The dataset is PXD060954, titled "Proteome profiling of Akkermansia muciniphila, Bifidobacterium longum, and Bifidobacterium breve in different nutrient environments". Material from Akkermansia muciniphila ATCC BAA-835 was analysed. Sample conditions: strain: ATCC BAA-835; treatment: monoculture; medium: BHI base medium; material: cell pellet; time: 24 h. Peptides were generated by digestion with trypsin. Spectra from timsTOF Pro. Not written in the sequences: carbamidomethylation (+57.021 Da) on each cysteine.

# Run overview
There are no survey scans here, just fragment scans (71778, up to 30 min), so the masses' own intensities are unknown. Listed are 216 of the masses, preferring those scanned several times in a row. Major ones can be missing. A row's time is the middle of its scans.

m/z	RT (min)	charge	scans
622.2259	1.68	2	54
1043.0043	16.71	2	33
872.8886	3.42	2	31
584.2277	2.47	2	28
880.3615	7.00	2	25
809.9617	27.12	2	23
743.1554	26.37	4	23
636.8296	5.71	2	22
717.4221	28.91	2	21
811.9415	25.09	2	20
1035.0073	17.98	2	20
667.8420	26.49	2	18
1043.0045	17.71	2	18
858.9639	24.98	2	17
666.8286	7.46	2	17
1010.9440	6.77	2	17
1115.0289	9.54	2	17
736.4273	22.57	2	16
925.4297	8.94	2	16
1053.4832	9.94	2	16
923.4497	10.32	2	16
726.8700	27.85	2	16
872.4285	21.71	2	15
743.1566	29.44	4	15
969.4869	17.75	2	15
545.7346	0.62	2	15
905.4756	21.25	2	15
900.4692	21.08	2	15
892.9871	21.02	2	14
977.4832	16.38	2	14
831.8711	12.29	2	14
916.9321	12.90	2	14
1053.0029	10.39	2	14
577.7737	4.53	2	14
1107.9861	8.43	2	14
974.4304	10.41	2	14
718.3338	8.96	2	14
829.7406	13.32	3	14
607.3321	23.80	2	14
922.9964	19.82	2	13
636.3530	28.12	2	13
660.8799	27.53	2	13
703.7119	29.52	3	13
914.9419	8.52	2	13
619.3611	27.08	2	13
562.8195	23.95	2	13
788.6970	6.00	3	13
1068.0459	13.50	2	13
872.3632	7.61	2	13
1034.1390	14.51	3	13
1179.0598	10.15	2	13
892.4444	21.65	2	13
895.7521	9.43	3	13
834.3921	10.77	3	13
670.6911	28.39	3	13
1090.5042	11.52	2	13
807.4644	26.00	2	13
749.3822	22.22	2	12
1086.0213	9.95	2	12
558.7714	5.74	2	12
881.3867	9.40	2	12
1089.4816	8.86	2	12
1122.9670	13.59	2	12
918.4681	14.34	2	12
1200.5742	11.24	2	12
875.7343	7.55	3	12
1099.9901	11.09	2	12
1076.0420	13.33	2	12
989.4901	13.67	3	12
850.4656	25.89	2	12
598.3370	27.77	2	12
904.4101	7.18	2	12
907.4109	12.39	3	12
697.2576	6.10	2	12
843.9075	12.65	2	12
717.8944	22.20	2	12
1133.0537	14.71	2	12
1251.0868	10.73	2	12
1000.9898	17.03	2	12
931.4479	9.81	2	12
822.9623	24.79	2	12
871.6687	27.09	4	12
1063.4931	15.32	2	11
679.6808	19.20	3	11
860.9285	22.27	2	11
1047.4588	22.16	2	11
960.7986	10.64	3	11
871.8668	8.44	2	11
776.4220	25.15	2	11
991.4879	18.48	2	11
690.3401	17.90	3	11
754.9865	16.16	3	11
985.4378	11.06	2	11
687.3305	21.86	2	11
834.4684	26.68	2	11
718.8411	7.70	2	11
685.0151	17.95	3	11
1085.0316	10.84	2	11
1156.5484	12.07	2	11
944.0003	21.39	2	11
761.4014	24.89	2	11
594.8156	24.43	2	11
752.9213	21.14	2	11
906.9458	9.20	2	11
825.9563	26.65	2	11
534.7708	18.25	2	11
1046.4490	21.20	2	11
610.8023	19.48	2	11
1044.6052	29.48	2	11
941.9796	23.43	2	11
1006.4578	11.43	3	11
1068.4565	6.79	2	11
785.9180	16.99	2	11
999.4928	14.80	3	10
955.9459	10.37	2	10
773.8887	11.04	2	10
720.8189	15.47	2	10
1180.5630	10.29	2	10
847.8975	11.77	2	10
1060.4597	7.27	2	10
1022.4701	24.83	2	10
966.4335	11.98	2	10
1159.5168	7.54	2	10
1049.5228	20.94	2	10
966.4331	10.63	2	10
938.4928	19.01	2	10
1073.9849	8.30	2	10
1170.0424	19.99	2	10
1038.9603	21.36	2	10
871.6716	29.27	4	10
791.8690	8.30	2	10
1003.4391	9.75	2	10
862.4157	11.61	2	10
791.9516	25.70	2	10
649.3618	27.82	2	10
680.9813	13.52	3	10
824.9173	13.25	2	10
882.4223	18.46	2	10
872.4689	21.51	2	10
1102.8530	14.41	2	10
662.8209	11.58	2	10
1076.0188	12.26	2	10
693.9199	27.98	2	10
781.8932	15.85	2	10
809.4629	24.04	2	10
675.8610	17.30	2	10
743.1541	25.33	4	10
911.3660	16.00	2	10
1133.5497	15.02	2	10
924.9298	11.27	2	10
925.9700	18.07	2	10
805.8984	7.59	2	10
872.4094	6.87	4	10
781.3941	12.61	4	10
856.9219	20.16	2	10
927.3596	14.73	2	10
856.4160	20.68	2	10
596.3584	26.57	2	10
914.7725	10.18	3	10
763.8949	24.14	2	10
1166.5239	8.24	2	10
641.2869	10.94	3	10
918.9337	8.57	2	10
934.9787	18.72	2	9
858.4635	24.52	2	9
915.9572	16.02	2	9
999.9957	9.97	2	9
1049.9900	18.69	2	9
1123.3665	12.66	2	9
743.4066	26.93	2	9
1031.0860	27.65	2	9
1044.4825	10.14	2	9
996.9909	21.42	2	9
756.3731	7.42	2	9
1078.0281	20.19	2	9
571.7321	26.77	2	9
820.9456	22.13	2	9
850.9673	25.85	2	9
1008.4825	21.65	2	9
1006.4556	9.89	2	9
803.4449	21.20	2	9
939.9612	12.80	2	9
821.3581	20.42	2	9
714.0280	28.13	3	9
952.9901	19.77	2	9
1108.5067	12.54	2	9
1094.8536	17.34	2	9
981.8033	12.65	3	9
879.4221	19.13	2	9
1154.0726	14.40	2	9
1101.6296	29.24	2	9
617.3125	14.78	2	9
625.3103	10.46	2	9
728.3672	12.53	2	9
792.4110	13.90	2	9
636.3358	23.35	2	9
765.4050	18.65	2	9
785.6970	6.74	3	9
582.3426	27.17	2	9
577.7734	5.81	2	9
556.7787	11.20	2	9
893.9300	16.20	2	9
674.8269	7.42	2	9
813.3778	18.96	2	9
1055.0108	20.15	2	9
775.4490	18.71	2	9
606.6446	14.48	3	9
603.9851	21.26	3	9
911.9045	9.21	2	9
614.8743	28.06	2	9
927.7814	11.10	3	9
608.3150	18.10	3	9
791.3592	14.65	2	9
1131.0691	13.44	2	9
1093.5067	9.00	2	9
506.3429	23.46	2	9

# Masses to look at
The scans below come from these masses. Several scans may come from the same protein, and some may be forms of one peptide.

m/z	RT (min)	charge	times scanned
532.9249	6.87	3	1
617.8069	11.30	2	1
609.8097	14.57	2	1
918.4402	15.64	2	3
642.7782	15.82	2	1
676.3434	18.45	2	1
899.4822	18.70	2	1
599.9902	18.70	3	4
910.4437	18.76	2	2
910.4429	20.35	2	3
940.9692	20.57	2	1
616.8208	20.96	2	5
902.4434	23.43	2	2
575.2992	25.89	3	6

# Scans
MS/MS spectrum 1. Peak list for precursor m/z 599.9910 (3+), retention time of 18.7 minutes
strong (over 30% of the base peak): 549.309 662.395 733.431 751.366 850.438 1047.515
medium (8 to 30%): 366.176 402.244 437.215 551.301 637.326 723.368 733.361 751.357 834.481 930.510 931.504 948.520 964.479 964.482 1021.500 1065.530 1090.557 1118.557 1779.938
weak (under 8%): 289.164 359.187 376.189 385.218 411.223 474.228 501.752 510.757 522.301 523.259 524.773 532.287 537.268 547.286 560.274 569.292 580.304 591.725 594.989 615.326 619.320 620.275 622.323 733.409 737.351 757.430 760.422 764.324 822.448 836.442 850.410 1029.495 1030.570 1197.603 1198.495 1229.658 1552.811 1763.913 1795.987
Peak annotations:
289.164,y2
366.176,b3
376.189,b7^2+
385.218,y3-17
402.244,y3
437.215,b4
474.228,b9-17^2+
532.287,b5-18
549.309,y4
560.274,b11-17^2+
619.320,b6-18
637.326,b6
662.395,y5
733.361,b7-18
733.431,y6
751.366,b7
822.448,a8
834.481,y7
850.438,b8
930.510,y8-18
931.504,y8-17
948.520,y8
964.482,b9
1030.570,y9-17
1047.515,b10-18
1065.530,b10
1118.557,b11-18
1552.811,y14-17
Shortlist:
1. LDHALSNVNTALFLNR (confidence 99%)

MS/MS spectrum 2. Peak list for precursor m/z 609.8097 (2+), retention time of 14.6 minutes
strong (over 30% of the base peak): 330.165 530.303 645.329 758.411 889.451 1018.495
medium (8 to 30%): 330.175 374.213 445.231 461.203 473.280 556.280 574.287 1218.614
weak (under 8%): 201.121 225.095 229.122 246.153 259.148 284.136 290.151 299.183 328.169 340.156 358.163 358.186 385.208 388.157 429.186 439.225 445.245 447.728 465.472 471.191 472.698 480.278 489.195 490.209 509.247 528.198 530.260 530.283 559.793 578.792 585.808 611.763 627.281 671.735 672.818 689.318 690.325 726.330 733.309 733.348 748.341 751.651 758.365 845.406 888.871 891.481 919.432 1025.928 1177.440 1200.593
Peak annotations:
201.121,b2
246.153,y2
330.165,b3
374.213,y3
385.208,internal-LDGV
445.231,y8^2+
461.203,b4
473.280,y4
530.303,y5
556.280,b5-18
574.287,b5
645.329,y6
689.318,b6
758.411,y7
845.406,b8
889.451,y8
1018.495,y9
1218.614,p
Shortlist:
1. TVEMLDGVQAR (confidence 99%)

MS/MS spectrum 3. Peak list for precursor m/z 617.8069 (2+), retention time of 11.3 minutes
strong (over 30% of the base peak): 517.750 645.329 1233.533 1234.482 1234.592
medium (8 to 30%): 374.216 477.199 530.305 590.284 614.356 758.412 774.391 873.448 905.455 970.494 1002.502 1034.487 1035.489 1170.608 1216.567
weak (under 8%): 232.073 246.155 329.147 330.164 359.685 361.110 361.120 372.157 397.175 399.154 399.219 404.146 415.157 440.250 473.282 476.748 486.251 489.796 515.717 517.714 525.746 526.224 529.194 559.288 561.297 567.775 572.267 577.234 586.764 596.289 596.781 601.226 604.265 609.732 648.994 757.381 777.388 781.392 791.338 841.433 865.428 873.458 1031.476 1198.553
Relative to scan 2, this peptide measures about 15.99 Da heavier. Recurring here: that scan's b3, y2, y3, y4, y5, y6 and y7. Shifted by that mass: that scan's b4 to 477.199, b5 to 590.284, y8 to 905.455, y9 to 1034.487.
Peak annotations:
246.155,y2
330.164,b3
374.216,y3
473.282,y4
477.199,b4
517.750,y9^2+
530.305,y5
572.267,b5-18
590.284,b5
645.329,y6
758.412,y7
905.455,y8
970.494,y9-64
1034.487,y9
1035.489,y9 iso1
Shortlist:
1. TVEM(ox)LDGVQAR (confidence 99%)
Likely also present: CAEVCPTGAIR [z=2] - b2 232.073, b3 361.120, y7 774.391, y8 873.458, y9 1002.502

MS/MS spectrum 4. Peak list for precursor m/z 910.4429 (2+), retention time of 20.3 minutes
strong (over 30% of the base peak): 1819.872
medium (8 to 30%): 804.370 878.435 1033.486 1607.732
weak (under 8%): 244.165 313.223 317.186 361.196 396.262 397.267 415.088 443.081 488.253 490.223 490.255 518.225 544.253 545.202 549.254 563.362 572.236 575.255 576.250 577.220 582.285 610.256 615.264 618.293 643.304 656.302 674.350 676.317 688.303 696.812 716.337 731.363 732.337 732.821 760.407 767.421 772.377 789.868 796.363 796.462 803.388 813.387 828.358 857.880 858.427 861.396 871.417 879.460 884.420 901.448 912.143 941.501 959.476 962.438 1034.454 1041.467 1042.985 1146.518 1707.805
Peak annotations:
244.165,y2
488.253,b5
656.302,b7-18
804.370,y15^2+
858.427,b9
861.396,y7
901.448,p-18^2+
959.476,b10
962.438,y8
1033.486,y9
1607.732,y15
1819.872,p
Shortlist:
1. LVGAM(ox)GELATMEEDLPK (confidence 90%)

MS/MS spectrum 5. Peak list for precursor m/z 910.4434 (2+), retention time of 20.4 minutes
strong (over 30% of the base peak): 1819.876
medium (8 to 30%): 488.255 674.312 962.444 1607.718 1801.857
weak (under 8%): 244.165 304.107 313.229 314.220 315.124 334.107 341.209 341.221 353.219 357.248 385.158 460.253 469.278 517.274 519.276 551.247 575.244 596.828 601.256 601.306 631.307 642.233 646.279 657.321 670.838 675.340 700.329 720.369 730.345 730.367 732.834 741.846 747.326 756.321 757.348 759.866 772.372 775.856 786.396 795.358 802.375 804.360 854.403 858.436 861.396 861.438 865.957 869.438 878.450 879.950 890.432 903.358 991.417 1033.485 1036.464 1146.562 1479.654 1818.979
The same precursor as scan 4 and at about the same time. Shared peaks include that scan's b5, b9, y2, y7, y8, y9, y15 and y15^2+.
Peak annotations:
244.165,y2
334.107,internal-M(ox)GE
341.221,b4
357.248,y3
460.253,a5
488.255,b5
674.312,b7
730.367,y6
775.856,y14^2+
795.358,y15-18^2+
804.360,y15^2+
858.436,b9
861.396,y7
962.444,y8
1033.485,y9
1146.562,y10
1479.654,y13
1607.718,y15
1819.876,p
Shortlist:
1. LVGAM(ox)GELATMEEDLPK (confidence 99%)

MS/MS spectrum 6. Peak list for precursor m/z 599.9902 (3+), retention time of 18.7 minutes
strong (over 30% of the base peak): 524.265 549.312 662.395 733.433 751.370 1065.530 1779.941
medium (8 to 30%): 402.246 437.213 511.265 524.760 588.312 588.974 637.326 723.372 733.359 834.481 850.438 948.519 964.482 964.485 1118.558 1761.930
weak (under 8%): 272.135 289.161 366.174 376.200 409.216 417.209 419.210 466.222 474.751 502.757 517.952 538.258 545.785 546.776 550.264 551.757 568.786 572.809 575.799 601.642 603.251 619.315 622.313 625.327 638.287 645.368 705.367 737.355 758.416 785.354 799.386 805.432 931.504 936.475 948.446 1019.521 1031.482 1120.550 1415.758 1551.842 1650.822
The same precursor as scan 1 and at about the same time. Recurring here: that scan's b10, y2, y3, y4, y5, y6, y7 and y8.
Peak annotations:
272.135,y2-17
289.161,y2
366.174,b3
402.246,y3
409.216,a4
417.209,b8-17^2+
437.213,b4
524.265,b10-18^2+
524.760,b10-17^2+
549.312,y4
568.786,b11^2+
572.809,y10-17^2+
619.315,b6-18
625.327,b12^2+
637.326,b6
645.368,y5-17
662.395,y5
723.372,a7
733.359,b7-18
733.433,y6
751.370,b7
834.481,y7
850.438,b8
931.504,y8-17
948.519,y8
964.485,b9
1065.530,b10
1118.558,b11-18
1415.758,y13-17
1551.842,y14-18
Shortlist:
1. LDHALSNVNTALFLNR (confidence 99%)

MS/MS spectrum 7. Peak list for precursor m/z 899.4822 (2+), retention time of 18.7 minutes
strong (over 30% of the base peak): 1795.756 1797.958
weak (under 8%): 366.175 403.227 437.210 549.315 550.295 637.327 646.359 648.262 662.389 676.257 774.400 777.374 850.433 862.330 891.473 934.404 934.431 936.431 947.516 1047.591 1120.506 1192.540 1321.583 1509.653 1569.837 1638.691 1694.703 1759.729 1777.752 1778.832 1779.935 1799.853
The same neutral mass as scan 6, in a different charge state and at about the same time. Shared peaks include scan 6's b3, b4, b6, b8, y4 and y5.
Peak annotations:
366.175,b3
437.210,b4
549.315,y4
550.295,b5
637.327,b6
662.389,y5
850.433,b8
1047.591,y9
1569.837,y14
1797.958,p
Shortlist:
1. LDHALSNVNTALFLNR (confidence 90%)
Likely also present: TGEGMEAWCEEIVER [z=2] - y3 403.227, b7 676.257, y6 774.400, b8 862.330, y7 934.431, y8 1120.506, y14 1694.703

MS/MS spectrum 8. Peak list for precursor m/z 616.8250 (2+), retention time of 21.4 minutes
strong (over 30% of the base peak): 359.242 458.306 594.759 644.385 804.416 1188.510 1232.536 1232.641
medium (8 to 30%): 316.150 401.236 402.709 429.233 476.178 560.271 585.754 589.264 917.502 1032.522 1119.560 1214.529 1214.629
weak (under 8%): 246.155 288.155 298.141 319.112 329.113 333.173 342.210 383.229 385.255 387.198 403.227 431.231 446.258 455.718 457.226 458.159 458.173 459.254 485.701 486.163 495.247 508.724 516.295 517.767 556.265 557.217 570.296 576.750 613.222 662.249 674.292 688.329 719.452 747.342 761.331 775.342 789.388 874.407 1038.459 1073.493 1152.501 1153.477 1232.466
Peak annotations:
246.155,y2
288.155,a3
298.141,b3-18
316.150,b3
342.210,y3-17
359.242,y3
401.236,a4
402.709,y6^2+
429.233,b4
458.306,y4
459.254,y7^2+
476.178,internal-SDLC
589.264,b5
644.385,y5
747.342,a6
775.342,b6
804.416,y6
874.407,b7
917.502,y7
1032.522,y8
1119.560,y9
1232.641,p
Shortlist:
1. LSDLCWVLAR (confidence 99%)

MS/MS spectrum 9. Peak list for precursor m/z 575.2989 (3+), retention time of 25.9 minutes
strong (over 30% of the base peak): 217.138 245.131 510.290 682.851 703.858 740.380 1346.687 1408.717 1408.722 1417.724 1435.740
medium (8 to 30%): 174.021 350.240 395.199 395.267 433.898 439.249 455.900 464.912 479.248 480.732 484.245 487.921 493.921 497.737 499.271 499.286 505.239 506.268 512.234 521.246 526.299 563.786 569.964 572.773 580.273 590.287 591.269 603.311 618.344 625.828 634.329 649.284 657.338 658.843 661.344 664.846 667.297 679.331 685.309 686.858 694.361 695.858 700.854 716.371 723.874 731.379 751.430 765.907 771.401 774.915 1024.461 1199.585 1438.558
Peak annotations: nothing assigned
Shortlist: unidentified

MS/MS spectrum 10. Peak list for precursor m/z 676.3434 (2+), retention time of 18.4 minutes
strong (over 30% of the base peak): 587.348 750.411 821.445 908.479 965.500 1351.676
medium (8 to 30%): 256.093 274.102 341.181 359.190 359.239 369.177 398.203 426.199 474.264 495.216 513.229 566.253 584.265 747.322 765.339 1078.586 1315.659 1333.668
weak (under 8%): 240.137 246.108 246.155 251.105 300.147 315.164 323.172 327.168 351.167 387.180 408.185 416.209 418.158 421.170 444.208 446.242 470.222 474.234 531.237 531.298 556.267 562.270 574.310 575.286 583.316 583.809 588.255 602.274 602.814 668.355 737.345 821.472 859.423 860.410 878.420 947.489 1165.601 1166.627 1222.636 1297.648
Peak annotations:
246.108,a3
246.155,y2
256.093,b3-18
274.102,b3
315.164,internal-GSLG
359.239,y3
369.177,b4-18
416.209,a5
426.199,b5-18
444.208,b5
474.264,y4
513.229,b6-18
531.237,b6
574.310,y11-18^2+
583.316,y11^2+
584.265,b7-18
587.348,y5
602.274,b7
602.814,y12-18^2+
737.345,a8
747.322,b8-18
750.411,y6
765.339,b8
821.445,y7
860.410,b9-18
878.420,b9
908.479,y8
947.489,y9-18
965.500,y9
1078.586,y10
1222.636,y12
1351.676,p
Shortlist:
1. EGSLGSAYLDLAR (confidence 99%)

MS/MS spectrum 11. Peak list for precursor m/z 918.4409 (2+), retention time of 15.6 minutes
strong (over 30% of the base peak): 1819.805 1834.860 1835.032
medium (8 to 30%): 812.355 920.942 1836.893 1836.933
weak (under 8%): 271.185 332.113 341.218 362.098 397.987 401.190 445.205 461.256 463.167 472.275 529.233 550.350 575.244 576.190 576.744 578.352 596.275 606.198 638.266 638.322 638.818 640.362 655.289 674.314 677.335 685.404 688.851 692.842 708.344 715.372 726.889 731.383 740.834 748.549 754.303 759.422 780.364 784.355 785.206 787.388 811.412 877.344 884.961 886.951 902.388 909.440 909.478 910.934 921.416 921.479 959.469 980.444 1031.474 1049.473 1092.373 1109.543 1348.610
Relative to scan 5, this peptide measures about 16.00 Da heavier. Shared peaks include that scan's b4 and b7. Moved by the same mass, divided by the ion's charge: that scan's y9 to 1049.473, y15^2+ to 812.355.
Peak annotations:
341.218,b4
472.275,y4
674.314,b7
780.364,y15-64^2+
787.388,b8
812.355,y15^2+
909.440,p-18^2+
959.469,b10
1031.474,y9-18
1049.473,y9
1348.610,y12
Shortlist:
1. LVGAM(ox)GELATM(ox)EEDLPK (confidence 90%)

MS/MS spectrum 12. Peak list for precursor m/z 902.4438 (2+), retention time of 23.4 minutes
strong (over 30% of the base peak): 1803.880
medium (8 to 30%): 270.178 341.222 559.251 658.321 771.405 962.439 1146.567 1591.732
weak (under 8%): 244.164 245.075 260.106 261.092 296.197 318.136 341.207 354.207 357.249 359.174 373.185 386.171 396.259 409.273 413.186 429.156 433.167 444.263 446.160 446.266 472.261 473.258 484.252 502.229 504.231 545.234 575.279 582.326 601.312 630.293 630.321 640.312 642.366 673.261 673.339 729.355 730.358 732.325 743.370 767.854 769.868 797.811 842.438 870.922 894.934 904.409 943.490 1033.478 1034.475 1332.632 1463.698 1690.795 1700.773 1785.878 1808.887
Compared with scan 4, this peptide measures about 16.00 Da lighter. Shared peaks include that scan's y2, y8 and y9. Shifted by that mass: that scan's b5 to 472.261, b9 to 842.438, b10 to 943.490, y15 to 1591.732.
Peak annotations:
244.164,y2
245.075,internal-ED
260.106,internal-GAM
261.092,internal-ME
270.178,b3
341.222,b4
357.249,y3
359.174,internal-VGAM
444.263,a5
472.261,b5
601.312,y5
630.321,a7
640.312,b7-18
658.321,b7
730.358,y6
767.854,y14^2+
771.405,b8
842.438,b9
943.490,b10
962.439,y8
1033.478,y9
1034.475,y9 iso1
1146.567,y10
1332.632,b13
1463.698,y13
1591.732,y15
1690.795,y16
1803.880,p
Shortlist:
1. LVGAMGELATMEEDLPK (confidence 99%)

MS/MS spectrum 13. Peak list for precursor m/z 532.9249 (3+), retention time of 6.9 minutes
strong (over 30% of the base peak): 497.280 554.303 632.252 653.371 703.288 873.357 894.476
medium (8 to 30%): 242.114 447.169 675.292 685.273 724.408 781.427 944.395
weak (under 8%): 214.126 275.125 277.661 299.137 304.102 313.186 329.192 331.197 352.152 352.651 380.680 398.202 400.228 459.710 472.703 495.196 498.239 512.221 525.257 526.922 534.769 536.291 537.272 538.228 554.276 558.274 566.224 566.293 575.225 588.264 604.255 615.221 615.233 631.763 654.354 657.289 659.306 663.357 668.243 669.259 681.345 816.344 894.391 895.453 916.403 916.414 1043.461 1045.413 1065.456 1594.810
Peak annotations: nothing assigned
Shortlist: unknown

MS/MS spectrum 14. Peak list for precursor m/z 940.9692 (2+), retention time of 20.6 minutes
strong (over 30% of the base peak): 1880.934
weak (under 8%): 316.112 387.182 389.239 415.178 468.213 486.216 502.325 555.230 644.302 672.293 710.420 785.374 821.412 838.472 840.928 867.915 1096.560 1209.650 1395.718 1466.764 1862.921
Peak annotations:
316.112,b3
387.182,a4
389.239,y3
415.178,b4
468.213,b5-18
486.216,b5
502.325,y4
644.302,a6
672.293,b6
710.420,y6
785.374,b7
838.472,y7
840.928,y14^2+
867.915,b15^2+
1096.560,y9
1209.650,y10
1395.718,y11
1466.764,y12
1880.934,p
Shortlist:
1. AEDVAWLEEQAHLLEK (confidence 99%)

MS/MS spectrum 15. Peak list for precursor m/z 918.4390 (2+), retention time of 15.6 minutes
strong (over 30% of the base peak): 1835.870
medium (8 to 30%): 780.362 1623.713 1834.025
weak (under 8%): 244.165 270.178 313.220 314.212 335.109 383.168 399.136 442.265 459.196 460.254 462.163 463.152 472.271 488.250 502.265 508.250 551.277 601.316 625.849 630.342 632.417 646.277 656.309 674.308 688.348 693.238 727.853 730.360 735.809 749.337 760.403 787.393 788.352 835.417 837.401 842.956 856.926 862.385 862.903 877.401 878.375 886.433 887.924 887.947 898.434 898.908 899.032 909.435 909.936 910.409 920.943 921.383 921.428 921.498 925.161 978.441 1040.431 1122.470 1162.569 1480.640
The same precursor as scan 11 and at about the same time. Recurring here: that scan's b7, b8 and y4.
Peak annotations:
244.165,y2
270.178,b3
460.254,a5
472.271,y4
488.250,b5
601.316,y5
656.309,b7-18
674.308,b7
730.360,y6
787.393,b8
877.401,y7
886.433,p-64^2+
909.435,p-18^2+
909.936,p-17^2+
978.441,y8
1162.569,y10
1623.713,y15
1835.870,p
Shortlist:
1. LVGAM(ox)GELATM(ox)EEDLPK (confidence 99%)

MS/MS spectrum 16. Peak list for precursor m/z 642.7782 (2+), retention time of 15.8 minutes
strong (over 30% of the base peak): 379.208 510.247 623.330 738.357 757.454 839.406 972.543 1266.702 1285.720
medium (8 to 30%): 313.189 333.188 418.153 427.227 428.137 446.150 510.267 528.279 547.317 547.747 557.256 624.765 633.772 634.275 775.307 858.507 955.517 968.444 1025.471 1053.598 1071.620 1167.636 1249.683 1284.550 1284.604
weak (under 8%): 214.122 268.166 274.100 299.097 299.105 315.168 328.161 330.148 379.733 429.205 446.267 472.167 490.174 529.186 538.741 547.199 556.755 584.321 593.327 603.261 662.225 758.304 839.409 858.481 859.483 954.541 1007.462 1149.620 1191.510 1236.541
Peak annotations:
274.100,internal-SGE
299.097,b4-18
379.208,y3
418.153,a5
428.137,b5-18
446.150,b5
510.247,y4
529.186,b6-18
547.199,b6
547.747,y10-18^2+
556.755,y10^2+
623.330,y5
633.772,p-18^2+
634.275,p-18^2+ iso1
662.225,b7
738.357,y6
775.307,b8
839.409,y7
968.444,y8
1007.462,y9-18
1025.471,y9
1284.550,p
Shortlist:
1. GDSGETDLMFGR (confidence 99%)
Likely also present: VNVNTPITITGR [z=2] - y3 333.188, b4 427.227, b5 528.279, y5 547.317, y7 757.454, y8 858.507, y9 972.543, y10 1071.620

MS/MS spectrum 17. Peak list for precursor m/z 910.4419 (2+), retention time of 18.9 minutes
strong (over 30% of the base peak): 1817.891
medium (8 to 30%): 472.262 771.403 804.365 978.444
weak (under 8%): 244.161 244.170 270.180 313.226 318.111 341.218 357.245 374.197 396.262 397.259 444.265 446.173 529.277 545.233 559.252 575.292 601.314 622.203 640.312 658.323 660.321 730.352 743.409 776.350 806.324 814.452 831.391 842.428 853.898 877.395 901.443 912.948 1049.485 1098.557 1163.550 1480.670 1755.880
Same precursor as scan 5. A modification may sit on another residue here, which would move the fragments between the two sites. Shared peaks include scan 5's b4, y2, y3, y6 and y15^2+.
Peak annotations:
244.170,y2
270.180,b3
318.111,internal-MGE
341.218,b4
357.245,y3
444.265,a5
472.262,b5
529.277,b6
601.314,y5
640.312,b7-18
658.323,b7
730.352,y6
743.409,a8
771.403,b8
804.365,y15^2+
842.428,b9
853.898,y16^2+
877.395,y7
901.443,p-18^2+
978.444,y8
1049.485,y9
1098.557,y10-64
Shortlist:
1. LVGAMGELATM(ox)EEDLPK (confidence 99%)

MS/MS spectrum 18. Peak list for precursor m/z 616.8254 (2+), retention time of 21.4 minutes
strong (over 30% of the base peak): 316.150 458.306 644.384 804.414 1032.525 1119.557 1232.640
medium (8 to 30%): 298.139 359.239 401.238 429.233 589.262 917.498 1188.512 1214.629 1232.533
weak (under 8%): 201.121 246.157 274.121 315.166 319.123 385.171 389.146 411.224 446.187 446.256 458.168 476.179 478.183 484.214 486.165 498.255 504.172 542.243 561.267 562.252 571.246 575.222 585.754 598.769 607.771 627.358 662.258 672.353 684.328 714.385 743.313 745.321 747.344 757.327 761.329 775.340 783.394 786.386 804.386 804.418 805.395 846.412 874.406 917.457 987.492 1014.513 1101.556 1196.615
Same precursor as scan 8 and at about the same time. Recurring here: scan 8's y2, y3, y4, y5, y6, y7, y8 and y9.
Peak annotations:
201.121,b2
246.157,y2
274.121,internal-LC
298.139,b3-18
316.150,b3
359.239,y3
389.146,internal-DLC
401.238,a4
411.224,b4-18
429.233,b4
446.187,internal-CWV
458.306,y4
476.179,internal-SDLC
561.267,a5
571.246,b5-18
575.222,internal-DLCW
589.262,b5
627.358,y5-17
644.384,y5
747.344,a6
757.327,b6-18
775.340,b6
804.418,y6
846.412,a7
874.406,b7
917.498,y7
987.492,b8
1014.513,y8-18
1032.525,y8
1101.556,y9-18
1119.557,y9
1232.640,p
Shortlist:
1. LSDLCWVLAR (confidence 99%)

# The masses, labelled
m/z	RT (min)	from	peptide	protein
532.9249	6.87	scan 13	unknown	-
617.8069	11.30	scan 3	TVEM(ox)LDGVQAR	Corrinoid adenosyltransferase (B2UQL0)
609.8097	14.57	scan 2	TVEMLDGVQAR	Corrinoid adenosyltransferase (B2UQL0)
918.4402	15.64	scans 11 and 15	LVGAM(ox)GELATM(ox)EEDLPK	Corrinoid adenosyltransferase (B2UQL0)
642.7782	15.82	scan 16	GDSGETDLMFGR	Corrinoid adenosyltransferase (B2UQL0)
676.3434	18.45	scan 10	EGSLGSAYLDLAR	Corrinoid adenosyltransferase (B2UQL0)
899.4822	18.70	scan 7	LDHALSNVNTALFLNR	Corrinoid adenosyltransferase (B2UQL0)
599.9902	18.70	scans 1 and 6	LDHALSNVNTALFLNR	Corrinoid adenosyltransferase (B2UQL0)
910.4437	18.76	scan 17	LVGAMGELATM(ox)EEDLPK	Corrinoid adenosyltransferase (B2UQL0)
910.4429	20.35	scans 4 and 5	LVGAM(ox)GELATMEEDLPK	Corrinoid adenosyltransferase (B2UQL0)
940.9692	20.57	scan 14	AEDVAWLEEQAHLLEK	Corrinoid adenosyltransferase (B2UQL0)
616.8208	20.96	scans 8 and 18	LSDLCWVLAR	Corrinoid adenosyltransferase (B2UQL0)
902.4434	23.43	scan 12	LVGAMGELATMEEDLPK	Corrinoid adenosyltransferase (B2UQL0)
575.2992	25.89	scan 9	unknown	-

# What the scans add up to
- Scans 1, 2, 3, 4, 5, 6, 7, 8, 10, 11, 12, 14, 15, 16, 17 and 18: 7 peptides of Corrinoid adenosyltransferase (Amuc_0913, B2UQL0). These scans cover residues 8-19, 53-80, 91-106, 121-133 and 148-173 of its 185 residues.